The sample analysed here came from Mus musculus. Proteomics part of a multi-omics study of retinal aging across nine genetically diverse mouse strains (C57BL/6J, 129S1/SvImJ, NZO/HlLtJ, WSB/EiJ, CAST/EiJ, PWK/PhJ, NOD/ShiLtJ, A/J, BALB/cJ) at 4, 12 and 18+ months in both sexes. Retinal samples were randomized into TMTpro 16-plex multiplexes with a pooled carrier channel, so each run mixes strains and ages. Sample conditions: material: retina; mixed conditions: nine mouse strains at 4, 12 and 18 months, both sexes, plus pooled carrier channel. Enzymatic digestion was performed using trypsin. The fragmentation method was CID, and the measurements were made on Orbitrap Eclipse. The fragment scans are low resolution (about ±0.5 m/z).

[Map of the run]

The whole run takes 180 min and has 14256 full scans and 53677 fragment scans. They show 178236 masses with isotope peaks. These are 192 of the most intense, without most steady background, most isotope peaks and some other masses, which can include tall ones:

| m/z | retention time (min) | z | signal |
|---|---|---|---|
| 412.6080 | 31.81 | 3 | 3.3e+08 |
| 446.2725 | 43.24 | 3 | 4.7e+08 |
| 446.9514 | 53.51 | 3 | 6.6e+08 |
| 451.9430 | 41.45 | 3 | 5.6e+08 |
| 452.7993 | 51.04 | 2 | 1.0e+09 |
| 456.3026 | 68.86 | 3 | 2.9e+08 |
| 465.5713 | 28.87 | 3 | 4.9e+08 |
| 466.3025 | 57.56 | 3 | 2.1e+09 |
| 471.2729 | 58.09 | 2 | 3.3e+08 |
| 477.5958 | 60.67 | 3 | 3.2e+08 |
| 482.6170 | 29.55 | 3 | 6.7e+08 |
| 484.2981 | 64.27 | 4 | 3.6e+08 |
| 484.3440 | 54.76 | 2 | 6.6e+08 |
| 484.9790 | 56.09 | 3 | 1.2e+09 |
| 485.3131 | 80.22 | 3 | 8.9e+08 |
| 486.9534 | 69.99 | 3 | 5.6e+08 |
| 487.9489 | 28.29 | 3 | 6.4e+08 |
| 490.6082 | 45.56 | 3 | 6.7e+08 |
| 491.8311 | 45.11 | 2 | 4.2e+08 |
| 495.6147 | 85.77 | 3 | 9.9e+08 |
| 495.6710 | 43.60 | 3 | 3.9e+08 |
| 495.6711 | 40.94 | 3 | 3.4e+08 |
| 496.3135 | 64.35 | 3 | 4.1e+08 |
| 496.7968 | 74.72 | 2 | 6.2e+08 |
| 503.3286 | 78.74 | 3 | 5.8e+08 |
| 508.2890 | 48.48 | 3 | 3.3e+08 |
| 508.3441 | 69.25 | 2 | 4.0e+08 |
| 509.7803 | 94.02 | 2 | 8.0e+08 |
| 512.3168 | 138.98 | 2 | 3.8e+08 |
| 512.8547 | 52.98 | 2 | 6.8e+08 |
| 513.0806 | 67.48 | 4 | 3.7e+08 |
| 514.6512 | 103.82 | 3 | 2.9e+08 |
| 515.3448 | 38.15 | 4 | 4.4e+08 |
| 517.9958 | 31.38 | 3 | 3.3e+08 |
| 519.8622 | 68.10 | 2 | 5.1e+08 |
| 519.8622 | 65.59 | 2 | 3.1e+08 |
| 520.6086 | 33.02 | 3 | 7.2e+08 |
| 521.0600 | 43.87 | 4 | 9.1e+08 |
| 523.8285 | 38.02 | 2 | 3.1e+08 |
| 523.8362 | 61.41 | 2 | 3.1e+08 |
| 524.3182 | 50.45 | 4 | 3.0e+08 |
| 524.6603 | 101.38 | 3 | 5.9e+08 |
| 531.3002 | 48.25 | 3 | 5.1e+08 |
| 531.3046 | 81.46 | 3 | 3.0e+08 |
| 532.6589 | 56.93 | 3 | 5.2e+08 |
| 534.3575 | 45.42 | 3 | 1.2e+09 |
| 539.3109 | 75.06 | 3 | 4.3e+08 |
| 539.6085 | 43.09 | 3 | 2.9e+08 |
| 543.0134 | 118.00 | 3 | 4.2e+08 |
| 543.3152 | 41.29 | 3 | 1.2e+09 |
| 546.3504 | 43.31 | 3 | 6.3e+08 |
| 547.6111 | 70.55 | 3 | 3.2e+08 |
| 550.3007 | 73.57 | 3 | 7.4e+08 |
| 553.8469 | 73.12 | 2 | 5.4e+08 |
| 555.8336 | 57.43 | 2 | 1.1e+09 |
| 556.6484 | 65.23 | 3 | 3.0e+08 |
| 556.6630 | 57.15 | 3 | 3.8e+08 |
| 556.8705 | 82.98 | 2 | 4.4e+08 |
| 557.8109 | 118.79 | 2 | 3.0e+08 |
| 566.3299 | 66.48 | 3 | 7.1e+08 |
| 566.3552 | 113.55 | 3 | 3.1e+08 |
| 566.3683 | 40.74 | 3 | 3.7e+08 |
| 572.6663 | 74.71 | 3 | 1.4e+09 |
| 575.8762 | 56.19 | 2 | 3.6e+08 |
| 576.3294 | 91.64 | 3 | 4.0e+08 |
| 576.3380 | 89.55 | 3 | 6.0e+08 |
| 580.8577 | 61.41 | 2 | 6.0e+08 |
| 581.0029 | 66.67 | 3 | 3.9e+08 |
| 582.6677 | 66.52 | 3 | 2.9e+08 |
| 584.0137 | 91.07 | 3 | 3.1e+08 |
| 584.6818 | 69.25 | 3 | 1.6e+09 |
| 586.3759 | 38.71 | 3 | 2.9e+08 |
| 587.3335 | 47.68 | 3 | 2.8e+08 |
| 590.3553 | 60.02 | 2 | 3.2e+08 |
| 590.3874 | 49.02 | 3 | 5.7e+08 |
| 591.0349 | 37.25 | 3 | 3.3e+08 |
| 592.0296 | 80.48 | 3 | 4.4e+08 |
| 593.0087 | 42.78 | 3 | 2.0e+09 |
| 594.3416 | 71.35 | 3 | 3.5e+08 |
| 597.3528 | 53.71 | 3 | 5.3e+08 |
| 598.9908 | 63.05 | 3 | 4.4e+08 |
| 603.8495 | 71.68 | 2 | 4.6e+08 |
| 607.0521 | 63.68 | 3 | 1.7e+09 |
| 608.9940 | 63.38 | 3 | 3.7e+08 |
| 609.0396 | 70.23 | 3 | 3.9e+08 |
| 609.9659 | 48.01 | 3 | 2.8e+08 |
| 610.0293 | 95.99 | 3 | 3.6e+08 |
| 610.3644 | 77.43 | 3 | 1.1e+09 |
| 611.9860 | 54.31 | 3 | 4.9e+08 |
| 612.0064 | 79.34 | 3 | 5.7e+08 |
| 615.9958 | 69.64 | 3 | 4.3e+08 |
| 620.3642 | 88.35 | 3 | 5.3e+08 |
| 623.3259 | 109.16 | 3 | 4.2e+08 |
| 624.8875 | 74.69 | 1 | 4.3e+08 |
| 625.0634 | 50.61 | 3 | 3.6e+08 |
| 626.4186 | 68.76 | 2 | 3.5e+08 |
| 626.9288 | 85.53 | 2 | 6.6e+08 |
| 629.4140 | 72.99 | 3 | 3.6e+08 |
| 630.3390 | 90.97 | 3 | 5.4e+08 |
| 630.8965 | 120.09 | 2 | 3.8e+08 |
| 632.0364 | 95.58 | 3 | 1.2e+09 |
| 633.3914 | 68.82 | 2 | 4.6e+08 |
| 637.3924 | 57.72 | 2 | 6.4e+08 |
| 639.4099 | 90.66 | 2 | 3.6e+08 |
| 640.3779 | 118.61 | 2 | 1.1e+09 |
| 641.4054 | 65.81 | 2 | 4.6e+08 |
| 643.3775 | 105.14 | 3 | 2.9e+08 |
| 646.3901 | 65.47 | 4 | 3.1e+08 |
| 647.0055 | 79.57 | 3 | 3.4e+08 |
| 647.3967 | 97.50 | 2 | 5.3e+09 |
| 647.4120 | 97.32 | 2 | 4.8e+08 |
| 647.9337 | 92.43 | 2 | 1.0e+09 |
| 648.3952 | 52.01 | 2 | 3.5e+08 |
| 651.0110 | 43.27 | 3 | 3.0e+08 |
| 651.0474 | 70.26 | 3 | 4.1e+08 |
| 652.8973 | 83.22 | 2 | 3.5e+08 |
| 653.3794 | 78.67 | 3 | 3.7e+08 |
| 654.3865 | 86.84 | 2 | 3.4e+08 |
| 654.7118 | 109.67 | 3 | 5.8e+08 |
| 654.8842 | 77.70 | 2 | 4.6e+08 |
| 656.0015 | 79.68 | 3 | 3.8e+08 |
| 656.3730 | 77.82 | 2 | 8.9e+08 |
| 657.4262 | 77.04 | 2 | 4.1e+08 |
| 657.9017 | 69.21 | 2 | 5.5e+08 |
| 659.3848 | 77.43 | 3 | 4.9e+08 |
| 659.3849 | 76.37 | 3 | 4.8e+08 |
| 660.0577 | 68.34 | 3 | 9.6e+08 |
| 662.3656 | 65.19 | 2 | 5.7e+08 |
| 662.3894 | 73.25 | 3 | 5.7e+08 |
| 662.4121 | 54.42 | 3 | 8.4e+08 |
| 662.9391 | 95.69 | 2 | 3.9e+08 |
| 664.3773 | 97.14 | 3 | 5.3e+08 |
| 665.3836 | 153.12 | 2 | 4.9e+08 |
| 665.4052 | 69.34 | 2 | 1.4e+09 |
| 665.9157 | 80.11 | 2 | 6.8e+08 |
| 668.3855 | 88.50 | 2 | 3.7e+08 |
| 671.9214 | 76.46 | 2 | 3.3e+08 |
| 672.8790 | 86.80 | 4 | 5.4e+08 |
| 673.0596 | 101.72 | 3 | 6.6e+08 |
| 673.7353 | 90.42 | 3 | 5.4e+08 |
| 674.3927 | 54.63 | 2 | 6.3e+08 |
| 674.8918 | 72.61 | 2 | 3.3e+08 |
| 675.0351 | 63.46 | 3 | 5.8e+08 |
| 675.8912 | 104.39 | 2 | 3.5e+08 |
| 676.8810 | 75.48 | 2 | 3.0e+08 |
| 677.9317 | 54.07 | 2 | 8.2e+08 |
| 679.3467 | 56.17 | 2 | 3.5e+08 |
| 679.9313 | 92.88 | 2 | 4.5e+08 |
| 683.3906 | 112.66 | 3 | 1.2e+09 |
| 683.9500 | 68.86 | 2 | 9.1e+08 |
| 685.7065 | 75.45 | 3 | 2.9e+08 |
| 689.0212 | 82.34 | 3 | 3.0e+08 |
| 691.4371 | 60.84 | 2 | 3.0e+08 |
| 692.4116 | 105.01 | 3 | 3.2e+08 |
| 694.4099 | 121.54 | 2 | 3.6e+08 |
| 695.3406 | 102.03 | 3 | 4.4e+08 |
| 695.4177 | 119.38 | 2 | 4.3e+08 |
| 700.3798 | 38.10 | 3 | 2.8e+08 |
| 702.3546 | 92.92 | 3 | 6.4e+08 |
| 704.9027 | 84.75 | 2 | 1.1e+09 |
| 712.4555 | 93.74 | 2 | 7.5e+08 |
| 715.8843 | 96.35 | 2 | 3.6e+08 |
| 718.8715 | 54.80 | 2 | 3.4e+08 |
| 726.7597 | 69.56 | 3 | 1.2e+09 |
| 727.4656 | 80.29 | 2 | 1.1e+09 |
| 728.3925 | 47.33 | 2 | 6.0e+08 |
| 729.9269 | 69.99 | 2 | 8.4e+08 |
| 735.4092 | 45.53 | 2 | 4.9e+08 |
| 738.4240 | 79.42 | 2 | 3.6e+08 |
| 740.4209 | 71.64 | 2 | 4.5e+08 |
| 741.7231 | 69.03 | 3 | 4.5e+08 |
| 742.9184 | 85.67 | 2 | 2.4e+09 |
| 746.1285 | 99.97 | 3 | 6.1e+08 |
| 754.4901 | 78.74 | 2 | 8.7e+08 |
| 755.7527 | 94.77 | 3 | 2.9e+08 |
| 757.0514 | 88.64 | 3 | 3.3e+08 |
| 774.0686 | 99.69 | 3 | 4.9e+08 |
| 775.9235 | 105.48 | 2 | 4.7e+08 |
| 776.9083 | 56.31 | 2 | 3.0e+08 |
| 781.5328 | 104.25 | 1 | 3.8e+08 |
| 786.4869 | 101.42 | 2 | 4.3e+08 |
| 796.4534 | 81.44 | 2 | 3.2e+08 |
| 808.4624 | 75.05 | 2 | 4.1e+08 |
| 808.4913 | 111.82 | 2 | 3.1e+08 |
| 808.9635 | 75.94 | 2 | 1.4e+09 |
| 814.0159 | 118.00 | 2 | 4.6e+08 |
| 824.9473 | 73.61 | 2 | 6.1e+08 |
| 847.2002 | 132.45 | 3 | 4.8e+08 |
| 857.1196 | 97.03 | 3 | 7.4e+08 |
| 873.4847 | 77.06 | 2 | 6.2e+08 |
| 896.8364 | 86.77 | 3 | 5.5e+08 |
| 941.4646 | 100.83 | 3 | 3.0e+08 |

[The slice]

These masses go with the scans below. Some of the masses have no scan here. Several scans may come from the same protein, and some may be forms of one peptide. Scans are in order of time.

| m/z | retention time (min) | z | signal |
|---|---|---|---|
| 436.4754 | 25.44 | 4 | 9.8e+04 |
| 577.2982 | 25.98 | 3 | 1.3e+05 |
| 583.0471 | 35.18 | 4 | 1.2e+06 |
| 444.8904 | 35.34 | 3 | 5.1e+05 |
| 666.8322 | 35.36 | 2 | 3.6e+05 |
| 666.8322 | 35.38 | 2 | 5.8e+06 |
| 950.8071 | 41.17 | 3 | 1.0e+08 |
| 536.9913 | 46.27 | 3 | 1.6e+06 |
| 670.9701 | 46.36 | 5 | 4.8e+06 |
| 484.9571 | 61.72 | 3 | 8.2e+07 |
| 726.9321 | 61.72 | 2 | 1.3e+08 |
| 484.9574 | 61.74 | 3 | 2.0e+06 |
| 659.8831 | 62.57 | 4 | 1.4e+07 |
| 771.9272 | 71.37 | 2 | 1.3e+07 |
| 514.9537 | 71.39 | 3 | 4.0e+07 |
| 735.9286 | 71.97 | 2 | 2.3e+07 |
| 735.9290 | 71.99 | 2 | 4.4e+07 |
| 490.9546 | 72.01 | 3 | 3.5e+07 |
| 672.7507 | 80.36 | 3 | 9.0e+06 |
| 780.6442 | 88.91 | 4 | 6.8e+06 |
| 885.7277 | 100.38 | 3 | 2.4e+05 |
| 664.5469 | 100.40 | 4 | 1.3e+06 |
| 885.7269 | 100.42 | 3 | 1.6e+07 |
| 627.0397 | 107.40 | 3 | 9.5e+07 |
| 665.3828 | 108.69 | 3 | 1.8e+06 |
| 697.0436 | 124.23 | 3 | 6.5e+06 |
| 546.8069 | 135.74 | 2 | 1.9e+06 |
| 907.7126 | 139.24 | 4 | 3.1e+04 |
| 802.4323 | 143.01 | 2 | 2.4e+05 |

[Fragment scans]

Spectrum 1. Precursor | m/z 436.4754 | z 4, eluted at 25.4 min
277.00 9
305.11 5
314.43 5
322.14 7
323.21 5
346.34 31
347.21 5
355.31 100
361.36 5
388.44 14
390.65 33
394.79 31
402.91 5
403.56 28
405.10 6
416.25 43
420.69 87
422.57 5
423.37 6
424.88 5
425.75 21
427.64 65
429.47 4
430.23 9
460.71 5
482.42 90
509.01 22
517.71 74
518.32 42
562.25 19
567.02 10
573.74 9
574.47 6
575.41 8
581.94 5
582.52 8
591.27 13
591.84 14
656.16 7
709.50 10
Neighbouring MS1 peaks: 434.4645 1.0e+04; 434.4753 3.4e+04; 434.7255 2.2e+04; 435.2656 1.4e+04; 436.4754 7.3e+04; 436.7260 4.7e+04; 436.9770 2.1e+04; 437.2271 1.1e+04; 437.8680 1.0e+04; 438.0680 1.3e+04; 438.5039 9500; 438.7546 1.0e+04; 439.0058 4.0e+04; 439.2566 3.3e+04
Likeliest peptide: [+304.2071]-QEM[+15.9949]ASASSSQR[+28.0313]GR
Certainty: 70%
Runners-up: [+304.2071]-QEM[+15.9949]ASASSSQRGR[+28.0313] (prob. 5%)
Assignments (best match): y11 3+ 394.79; y7 2+ 403.56; y3 416.25; y9 2+ 482.42; y10 2+ 517.71; b2 562.25; y11-H2O 2+ 582.52; y11 2+ or b9-H2O 2+ 591.27; b3 709.50

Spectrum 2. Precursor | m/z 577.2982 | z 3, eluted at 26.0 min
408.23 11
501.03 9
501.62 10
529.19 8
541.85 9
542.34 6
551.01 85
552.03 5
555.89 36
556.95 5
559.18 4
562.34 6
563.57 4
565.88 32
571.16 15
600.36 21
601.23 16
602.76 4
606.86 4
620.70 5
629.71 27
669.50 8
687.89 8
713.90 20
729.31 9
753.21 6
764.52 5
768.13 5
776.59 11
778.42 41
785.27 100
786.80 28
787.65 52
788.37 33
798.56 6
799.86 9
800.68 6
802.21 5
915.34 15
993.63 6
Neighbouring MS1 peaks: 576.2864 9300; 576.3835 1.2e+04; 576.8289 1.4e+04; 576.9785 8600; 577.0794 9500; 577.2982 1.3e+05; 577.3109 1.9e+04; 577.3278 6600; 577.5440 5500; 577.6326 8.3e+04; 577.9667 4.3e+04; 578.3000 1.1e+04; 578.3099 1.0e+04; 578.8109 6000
Likeliest peptide: [+304.2071]-RGPAEGEEAGPAER
Certainty: 99%
Assignments: b5 2+ 408.23; b7 2+ 501.62; y5 529.19; b8 2+ 565.88; y6 600.36; y12 2+ 606.86; b10 2+ 629.71; b12 2+ 713.90; y7 729.31; b13 2+ 778.42; y9 915.34

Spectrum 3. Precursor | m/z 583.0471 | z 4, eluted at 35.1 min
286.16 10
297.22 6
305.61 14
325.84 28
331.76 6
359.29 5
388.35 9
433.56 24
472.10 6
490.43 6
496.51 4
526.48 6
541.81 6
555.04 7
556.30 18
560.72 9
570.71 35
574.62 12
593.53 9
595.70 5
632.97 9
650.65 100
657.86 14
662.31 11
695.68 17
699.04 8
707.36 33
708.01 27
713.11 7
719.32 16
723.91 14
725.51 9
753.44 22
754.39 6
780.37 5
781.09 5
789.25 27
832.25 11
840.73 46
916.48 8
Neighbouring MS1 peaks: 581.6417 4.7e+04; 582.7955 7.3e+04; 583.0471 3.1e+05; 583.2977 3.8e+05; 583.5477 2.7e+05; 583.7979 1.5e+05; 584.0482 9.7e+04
Likeliest peptide: [+304.2071]-QC[+57.0215]C[+57.0215]YNC[+57.0215]GK[+304.2071]PGHLAR
Certainty: 99%
Assignments: y6 2+ 325.84; y3 359.29; b1 433.56; y4 496.51; y8 2+ 570.71; b2 593.53; y6 or y9 2+ 650.65; b12 3+ 695.68; y10 2+ 707.36; b13 3+ 719.32; a3 725.51; b3 753.44; b3 isotope 754.39; y11 2+ 789.25; b8 2+ 840.73; b4 916.48

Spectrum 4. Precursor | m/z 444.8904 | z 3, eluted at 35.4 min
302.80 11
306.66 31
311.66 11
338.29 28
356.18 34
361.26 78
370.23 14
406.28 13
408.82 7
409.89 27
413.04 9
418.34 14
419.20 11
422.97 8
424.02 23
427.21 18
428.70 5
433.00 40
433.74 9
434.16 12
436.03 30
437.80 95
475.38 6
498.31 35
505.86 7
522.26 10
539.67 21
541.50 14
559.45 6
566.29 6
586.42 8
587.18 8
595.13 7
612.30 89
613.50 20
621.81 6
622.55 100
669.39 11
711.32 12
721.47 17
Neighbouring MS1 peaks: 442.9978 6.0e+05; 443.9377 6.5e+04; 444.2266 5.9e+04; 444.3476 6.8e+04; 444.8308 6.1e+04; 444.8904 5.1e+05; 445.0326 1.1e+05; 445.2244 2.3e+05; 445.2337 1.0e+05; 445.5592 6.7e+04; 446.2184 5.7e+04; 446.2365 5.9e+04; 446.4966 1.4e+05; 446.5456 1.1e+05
Likeliest peptide: [+304.2071]-TSEVNC[+57.0215]YR
Certainty: 99%
Assignments: y4 2+ 306.66; y2 338.29; y5 2+ 356.18; b4 2+ 361.26; b1 406.28; b5 2+ 418.34; b2-H2O 475.38; y3 498.31; y4 612.30; y4 isotope 613.50; y5 711.32; b4 721.47

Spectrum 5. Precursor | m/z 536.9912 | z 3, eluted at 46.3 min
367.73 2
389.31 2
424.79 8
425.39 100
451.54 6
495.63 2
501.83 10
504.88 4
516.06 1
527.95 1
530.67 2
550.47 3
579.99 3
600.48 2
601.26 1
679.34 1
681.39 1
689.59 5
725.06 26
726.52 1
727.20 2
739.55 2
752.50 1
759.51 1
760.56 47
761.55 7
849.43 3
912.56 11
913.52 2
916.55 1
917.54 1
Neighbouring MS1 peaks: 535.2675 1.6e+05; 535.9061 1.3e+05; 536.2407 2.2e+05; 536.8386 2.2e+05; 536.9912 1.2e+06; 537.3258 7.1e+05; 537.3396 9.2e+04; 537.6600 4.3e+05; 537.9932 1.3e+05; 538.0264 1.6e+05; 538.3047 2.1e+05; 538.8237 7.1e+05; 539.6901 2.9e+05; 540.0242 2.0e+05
Likeliest peptide: [+304.2071]-RSGEDPLVK[+304.2071]
Certainty: 95%
Assignments: b4 2+ 367.73; b5 2+ 425.39; y1 451.54; y2 550.47; b8 2+ 579.99; y4 760.56; y4 isotope 761.55; b5 849.43

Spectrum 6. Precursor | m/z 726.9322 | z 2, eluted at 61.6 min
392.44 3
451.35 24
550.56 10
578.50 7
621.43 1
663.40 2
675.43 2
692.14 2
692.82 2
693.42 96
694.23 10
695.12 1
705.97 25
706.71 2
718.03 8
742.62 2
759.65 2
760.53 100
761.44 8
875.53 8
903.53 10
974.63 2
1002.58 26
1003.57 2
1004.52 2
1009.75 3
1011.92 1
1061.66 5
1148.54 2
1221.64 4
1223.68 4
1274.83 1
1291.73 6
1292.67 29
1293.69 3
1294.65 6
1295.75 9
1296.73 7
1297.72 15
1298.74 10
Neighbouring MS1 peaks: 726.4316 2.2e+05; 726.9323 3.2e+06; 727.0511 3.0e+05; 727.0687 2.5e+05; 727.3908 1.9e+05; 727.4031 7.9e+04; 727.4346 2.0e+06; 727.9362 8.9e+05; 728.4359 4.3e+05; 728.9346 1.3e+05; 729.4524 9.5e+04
Relative to scan 5, the neutral mass is about 156.10 Da lighter. The peaks in common include scan 5's y1, y2 and y4. Moved by the same mass: that scan's b5 to 693.42 (b4 here).
Likeliest peptide: [+304.2071]-SGEDPLVK[+304.2071]
Certainty: 99%
Assignments: b1 392.44; y1 451.35; y2 550.56; b3 578.50; b4 693.42; b4 isotope 694.23; prec-H2O 2+ 718.03; y4 760.53; y4 isotope 761.44; y5 875.53; b6 903.53; a7 974.63; b7 1002.58; b7 isotope 1003.57; y7 1061.66

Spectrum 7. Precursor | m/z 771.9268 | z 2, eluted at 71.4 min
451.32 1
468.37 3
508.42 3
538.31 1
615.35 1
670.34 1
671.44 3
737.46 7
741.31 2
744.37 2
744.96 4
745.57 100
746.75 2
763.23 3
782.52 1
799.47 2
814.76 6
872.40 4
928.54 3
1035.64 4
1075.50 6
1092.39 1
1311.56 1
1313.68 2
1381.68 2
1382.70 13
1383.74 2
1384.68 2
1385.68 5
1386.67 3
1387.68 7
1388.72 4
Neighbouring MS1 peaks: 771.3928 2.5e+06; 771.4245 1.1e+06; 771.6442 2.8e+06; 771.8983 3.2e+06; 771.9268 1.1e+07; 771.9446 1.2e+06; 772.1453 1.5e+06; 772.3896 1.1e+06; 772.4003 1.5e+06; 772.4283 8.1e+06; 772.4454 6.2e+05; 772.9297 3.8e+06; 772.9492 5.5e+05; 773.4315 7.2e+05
Likeliest peptide: [+304.2071]-YFEQYGK[+304.2071]
Certainty: 90%
Assignments: y1 451.32; b1 468.37; y2 508.42; b2 615.35; y3 671.44; b3 744.37; b4 872.40; y5 928.54; b5 1035.64

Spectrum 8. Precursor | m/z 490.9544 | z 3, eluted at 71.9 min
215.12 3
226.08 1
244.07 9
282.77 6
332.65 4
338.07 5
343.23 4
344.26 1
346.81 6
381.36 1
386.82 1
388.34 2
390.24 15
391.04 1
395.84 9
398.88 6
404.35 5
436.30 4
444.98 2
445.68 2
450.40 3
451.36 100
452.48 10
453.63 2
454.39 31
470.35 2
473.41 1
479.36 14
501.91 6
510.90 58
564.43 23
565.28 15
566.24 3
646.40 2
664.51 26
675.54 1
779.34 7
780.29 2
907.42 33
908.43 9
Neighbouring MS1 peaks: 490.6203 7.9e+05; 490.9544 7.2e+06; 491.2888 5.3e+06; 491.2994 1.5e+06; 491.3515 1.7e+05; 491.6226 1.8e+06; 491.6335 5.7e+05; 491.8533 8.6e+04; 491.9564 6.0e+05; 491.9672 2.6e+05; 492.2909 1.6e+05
Likeliest peptide: [+304.2071]-MEVDQLK[+304.2071]
Certainty: 99%
Assignments: y2 2+ 282.77; y3 2+ 346.81; b4 2+ 390.24; y4 2+ 404.35; b1 436.30; y1 451.36; y1 isotope 452.48; b6-H2O 2+ 501.91; b6 2+ 510.90; y2 564.43; b3 664.51; b4 779.34; b4 isotope 780.29; b5 907.42; b5 isotope 908.43

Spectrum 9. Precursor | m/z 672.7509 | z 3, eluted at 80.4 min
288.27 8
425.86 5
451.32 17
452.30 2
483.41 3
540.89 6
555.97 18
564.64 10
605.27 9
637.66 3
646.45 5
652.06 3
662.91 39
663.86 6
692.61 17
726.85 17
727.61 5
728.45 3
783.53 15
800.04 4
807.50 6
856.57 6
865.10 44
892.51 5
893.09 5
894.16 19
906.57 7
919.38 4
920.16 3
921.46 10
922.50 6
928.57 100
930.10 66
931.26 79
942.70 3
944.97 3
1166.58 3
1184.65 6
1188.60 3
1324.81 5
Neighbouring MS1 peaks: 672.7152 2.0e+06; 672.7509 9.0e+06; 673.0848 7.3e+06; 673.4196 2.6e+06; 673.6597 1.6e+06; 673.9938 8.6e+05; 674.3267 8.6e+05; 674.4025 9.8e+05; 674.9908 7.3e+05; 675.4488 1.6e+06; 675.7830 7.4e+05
Relative to scan 8, this peptide measures about 545.39 Da heavier. Recurring here: that scan's y1. Moved by the same mass, divided by the ion's charge: scan 8's b4 to 1324.81 (b6 here), b4 2+ to 662.91 (b6 2+ here), b6 2+ to 783.53 (b8 2+ here).
Likeliest peptide: [+304.2071]-LK[+304.2071]MEVDQLK[+304.2071]
Certainty: 99%
Assignments: b2 2+ 425.86; y1 451.32; y1 isotope 452.30; b4 2+ 555.97; b5 2+ 605.27; b6 2+ 662.91; y3 692.61; b7 2+ 726.85; b8 2+ 783.53; y8 2+ 800.04; y4 807.50; y5 906.57; y7 1166.58; b6 1324.81

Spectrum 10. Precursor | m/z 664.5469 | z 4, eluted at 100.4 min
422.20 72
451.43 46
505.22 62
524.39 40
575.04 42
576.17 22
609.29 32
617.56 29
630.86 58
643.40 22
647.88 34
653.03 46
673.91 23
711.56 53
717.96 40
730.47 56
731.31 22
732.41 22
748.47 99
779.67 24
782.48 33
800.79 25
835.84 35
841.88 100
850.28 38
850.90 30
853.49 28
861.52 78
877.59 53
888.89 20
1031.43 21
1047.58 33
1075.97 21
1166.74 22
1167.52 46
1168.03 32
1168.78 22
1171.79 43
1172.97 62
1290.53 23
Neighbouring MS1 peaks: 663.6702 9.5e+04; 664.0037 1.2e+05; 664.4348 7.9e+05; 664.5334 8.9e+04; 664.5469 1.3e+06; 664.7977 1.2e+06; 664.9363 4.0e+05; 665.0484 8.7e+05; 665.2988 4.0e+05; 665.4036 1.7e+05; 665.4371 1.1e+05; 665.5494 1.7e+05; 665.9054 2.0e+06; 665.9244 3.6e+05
Likeliest peptide: [+304.2071]-DNLTLWTSENQGDEGDAGEGEN
Certainty: 90%
Assignments: y5 505.22; b4-H2O 730.47; b4 748.47; b5 861.52; y17-H2O 2+ 888.89; y11-H2O or b16-H2O 2+ 1031.43; b6 1047.58; b17 2+ 1075.97

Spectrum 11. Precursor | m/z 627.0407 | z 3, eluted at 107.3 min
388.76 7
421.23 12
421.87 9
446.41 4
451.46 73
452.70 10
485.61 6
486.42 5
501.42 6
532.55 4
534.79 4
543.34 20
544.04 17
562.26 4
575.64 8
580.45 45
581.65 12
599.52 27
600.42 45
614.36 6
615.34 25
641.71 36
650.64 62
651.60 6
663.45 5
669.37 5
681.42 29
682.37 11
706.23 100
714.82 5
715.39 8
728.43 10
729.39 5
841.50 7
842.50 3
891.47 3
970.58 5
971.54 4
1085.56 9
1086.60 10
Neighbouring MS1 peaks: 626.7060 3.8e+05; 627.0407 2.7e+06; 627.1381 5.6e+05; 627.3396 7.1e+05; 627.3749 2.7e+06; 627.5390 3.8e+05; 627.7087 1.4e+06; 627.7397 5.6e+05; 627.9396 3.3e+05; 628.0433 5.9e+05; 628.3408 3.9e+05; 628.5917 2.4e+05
Likeliest peptide: [+304.2071]-PVINIEDLTEK[+304.2071]
Certainty: 99%
Assignments: b5 2+ 421.23; y5-H2O 2+ 446.41; y1 451.46; b2 501.42; b7 2+ 543.34; y2-H2O 562.26; y2 580.45; b3 614.36; b9 2+ 650.64; y3-H2O 663.45; y3 681.42; y3 isotope 682.37; b10 2+ 715.39; b4 728.43; b4 isotope 729.39; b5 841.50; b5 isotope 842.50; y5-H2O 891.47; b6 970.58; b6 isotope 971.54; b7 1085.56

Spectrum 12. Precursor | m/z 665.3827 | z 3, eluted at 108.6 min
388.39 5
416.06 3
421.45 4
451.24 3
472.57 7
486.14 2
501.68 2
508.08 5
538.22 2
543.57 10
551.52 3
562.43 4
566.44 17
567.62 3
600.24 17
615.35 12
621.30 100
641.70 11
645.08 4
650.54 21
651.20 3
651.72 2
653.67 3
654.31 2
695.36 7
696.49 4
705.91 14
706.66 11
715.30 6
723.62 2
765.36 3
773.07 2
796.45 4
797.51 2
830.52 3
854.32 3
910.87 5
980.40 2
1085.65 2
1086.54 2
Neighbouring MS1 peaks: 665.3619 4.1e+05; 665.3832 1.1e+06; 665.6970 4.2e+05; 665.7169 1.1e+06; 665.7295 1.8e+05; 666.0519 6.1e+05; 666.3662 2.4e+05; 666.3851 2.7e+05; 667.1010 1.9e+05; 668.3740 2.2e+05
Relative to scan 11, the neutral mass is about 115.03 Da heavier. Recurring here: that scan's b7, b7 2+ and b9 2+. Shifted by that mass: that scan's y1 to 566.44 (y2 here), y2 to 695.36 (y3 here), y3 to 796.45 (y4 here).
Likeliest peptide: [+304.2071]-PVINIEDLTEK[+304.2071]D
Certainty: 90%
Assignments: b7 2+ 543.57; y2 566.44; y2 isotope 567.62; b8 2+ 600.24; b11 3+ 621.30; b9-H2O 2+ 641.70; b9 2+ 650.54; y3 695.36; y3 isotope 696.49; b10-H2O 2+ 705.91; y4 796.45; y4 isotope 797.51; b7 1085.65; b7 isotope 1086.54

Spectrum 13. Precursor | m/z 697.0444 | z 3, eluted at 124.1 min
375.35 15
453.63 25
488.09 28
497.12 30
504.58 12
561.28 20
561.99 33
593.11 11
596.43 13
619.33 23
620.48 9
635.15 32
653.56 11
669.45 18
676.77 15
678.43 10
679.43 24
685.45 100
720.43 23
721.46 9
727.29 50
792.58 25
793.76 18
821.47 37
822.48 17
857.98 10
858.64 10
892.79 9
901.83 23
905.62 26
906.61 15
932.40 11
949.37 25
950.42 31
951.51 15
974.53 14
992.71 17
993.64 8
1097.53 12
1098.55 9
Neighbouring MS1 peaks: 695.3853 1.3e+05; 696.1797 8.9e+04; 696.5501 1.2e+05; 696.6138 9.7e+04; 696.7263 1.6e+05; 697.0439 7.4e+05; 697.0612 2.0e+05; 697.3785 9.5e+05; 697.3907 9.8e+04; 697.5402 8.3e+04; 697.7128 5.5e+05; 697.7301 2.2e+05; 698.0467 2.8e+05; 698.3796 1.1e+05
Likeliest peptide: [+304.2071]-LFIGGLSFETTDESLR
Certainty: 99%
Assignments: y3 375.35; b7 2+ 497.12; y10 2+ 593.11; y5 619.33; y5 isotope 620.48; b9 2+ 635.15; b10 2+ 685.45; y6 720.43; y6 isotope 721.46; b11-H2O 2+ 727.29; b5 792.58; y7 821.47; y7 isotope 822.48; b13 2+ 857.98; b14 2+ 901.83; b6 905.62; b6 isotope 906.61; y8 950.42; y8 isotope 951.51; b7 992.71; b7 isotope 993.64; y9 1097.53; y9 isotope 1098.55

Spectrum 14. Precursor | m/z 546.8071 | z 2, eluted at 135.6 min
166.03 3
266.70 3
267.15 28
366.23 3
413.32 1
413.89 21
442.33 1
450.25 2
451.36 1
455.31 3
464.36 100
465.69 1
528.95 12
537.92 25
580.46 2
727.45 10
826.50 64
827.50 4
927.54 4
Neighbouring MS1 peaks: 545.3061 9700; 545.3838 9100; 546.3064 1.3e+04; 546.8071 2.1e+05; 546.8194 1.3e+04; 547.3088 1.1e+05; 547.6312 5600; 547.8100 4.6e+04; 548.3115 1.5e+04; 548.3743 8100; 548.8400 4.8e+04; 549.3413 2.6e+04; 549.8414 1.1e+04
Likeliest peptide: [+304.2071]-GFAFVTF
Certainty: 98%
Assignments: y1 166.03; y2 267.15; y3 366.23; prec-H2O 2+ 537.92; b3 580.46; b4 727.45; b5 826.50; b5 isotope 827.50; b6 927.54

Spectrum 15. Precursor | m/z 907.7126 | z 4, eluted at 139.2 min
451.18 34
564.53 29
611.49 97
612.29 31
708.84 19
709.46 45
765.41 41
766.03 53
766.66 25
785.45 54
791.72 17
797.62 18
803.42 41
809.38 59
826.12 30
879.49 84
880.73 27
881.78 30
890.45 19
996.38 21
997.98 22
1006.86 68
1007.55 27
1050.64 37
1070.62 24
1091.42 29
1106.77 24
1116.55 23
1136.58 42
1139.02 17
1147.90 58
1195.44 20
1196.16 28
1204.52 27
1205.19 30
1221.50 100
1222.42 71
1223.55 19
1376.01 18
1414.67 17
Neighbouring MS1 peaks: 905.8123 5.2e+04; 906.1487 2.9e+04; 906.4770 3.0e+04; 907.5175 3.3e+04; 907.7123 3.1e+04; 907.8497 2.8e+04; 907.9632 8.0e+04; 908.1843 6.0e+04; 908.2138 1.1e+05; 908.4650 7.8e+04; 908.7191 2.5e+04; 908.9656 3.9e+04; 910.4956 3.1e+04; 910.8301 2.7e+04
Likeliest peptide: [+304.2071]-TIC[+57.0215]TVPIIDVISGNTYEIIPQGGGDEDGYAR
Certainty: 60%
Assignments: y12 2+ 611.49; b5 879.49; y10 996.38; y19 2+ 1006.86; b17 2+ 1091.42; y21 2+ 1106.77; b18 2+ 1147.90; b19-H2O 2+ 1195.44; y12 1221.50; y12 isotope 1222.42

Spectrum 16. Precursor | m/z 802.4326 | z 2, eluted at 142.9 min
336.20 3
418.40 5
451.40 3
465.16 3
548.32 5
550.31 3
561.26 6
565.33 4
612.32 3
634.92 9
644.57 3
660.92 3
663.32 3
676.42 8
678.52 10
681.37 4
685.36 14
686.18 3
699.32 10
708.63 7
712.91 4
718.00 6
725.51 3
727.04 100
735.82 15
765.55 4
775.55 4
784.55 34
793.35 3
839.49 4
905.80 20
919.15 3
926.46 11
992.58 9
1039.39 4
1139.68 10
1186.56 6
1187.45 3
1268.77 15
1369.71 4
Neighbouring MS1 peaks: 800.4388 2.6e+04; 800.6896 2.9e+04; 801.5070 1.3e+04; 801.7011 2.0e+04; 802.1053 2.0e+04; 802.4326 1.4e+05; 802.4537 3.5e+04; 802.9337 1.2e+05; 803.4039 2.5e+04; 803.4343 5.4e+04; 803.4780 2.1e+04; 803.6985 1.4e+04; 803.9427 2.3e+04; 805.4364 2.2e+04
Compared with scan 13, this peptide measures about 485.26 Da lighter. Shared peaks include scan 13's b6 and b7. Shifted by that mass: scan 13's y7 to 336.20 (y3 here), y8 to 465.16 (y4 here), y9 to 612.32 (y5 here).
Likeliest peptide: [+304.2071]-LFIGGLSFETTD
Certainty: 99%
Assignments: y3 336.20; b1 418.40; y4 465.16; b2 565.33; y5 612.32; b3 678.52; y6-H2O 681.37; y6 699.32; b5-NH3 775.55; b6 905.80; y9 926.46; b7 992.58; y10 1039.39; b8 1139.68; y11 1186.56; y11 isotope 1187.45; b9 1268.77; b10 1369.71

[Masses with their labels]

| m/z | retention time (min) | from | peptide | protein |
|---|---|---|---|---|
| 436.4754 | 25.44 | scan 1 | [+304.2071]-QEM[+15.9949]ASASSSQR[+28.0313]GR (uncertain) | Hnrnpa1, if the peptide is right |
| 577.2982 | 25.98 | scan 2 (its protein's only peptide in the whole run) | [+304.2071]-RGPAEGEEAGPAER | Ppp1r12c (rests on one peptide) |
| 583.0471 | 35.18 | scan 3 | [+304.2071]-QC[+57.0215]C[+57.0215]YNC[+57.0215]GK[+304.2071]PGHLAR | Cnbp |
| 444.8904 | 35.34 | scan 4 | [+304.2071]-TSEVNC[+57.0215]YR | Cnbp |
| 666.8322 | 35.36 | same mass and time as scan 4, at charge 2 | [+304.2071]-TSEVNC[+57.0215]YR | Cnbp |
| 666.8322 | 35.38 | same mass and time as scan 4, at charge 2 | [+304.2071]-TSEVNC[+57.0215]YR | Cnbp |
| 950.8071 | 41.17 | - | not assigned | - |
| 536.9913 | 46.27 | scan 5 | [+304.2071]-RSGEDPLVK[+304.2071] | Gngt1 (or a close relative) |
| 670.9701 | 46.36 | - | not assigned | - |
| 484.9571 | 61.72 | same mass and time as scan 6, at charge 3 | [+304.2071]-SGEDPLVK[+304.2071] | Gngt1 (or a close relative) |
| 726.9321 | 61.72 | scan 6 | [+304.2071]-SGEDPLVK[+304.2071] | Gngt1 (or a close relative) |
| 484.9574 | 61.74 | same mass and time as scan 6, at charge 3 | [+304.2071]-SGEDPLVK[+304.2071] | Gngt1 (or a close relative) |
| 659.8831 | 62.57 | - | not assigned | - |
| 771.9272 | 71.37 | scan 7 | [+304.2071]-YFEQYGK[+304.2071] | Hnrnpa1 |
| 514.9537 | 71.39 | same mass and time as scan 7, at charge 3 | [+304.2071]-YFEQYGK[+304.2071] | Hnrnpa1 |
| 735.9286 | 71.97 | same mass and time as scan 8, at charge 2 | [+304.2071]-MEVDQLK[+304.2071] | Gngt1 |
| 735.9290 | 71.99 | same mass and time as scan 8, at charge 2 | [+304.2071]-MEVDQLK[+304.2071] | Gngt1 |
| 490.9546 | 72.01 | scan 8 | [+304.2071]-MEVDQLK[+304.2071] | Gngt1 |
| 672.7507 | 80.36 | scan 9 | [+304.2071]-LK[+304.2071]MEVDQLK[+304.2071] | Gngt1 |
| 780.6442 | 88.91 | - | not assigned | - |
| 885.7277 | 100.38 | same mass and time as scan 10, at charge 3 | [+304.2071]-DNLTLWTSENQGDEGDAGEGEN | Ywhab |
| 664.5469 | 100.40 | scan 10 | [+304.2071]-DNLTLWTSENQGDEGDAGEGEN | Ywhab |
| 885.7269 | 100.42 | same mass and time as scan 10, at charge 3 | [+304.2071]-DNLTLWTSENQGDEGDAGEGEN | Ywhab |
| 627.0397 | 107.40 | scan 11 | [+304.2071]-PVINIEDLTEK[+304.2071] | Gngt1 |
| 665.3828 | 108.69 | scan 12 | [+304.2071]-PVINIEDLTEK[+304.2071]D | Gngt1 |
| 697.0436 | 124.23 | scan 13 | [+304.2071]-LFIGGLSFETTDESLR | Hnrnpa1 |
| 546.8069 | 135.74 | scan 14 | [+304.2071]-GFAFVTF | Hnrnpa1 (or a close relative) |
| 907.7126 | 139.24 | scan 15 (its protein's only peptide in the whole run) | [+304.2071]-TIC[+57.0215]TVPIIDVISGNTYEIIPQGGGDEDGYAR (uncertain) | Galnt7, if the peptide is right (rests on one peptide) |
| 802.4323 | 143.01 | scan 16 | [+304.2071]-LFIGGLSFETTD | Hnrnpa1 (or a close relative) |

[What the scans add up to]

- Scans 3 and 4: 2 peptides of CCHC-type zinc finger nucleic acid binding protein (Cnbp, P53996). These scans cover residues 97-110 and 154-161 of its 178 residues.
- Scans 5, 6, 8, 9, 11 and 12: 6 peptides of Guanine nucleotide-binding protein G(T) subunit gamma-T1 (Gngt1, Q61012). These scans cover residues 2-13, 15-23 and 47-55 of its 74 residues. 2 of the peptides could also come from a close relative.
- Scans 7, 13, 14 and 16: 4 peptides of Heterogeneous nuclear ribonucleoprotein A1 (Hnrnpa1, P49312). These scans cover residues 16-31, 124-130 and 147-153 of its 320 residues. 2 of the peptides could also come from a close relative. Scan 1 may belong here too.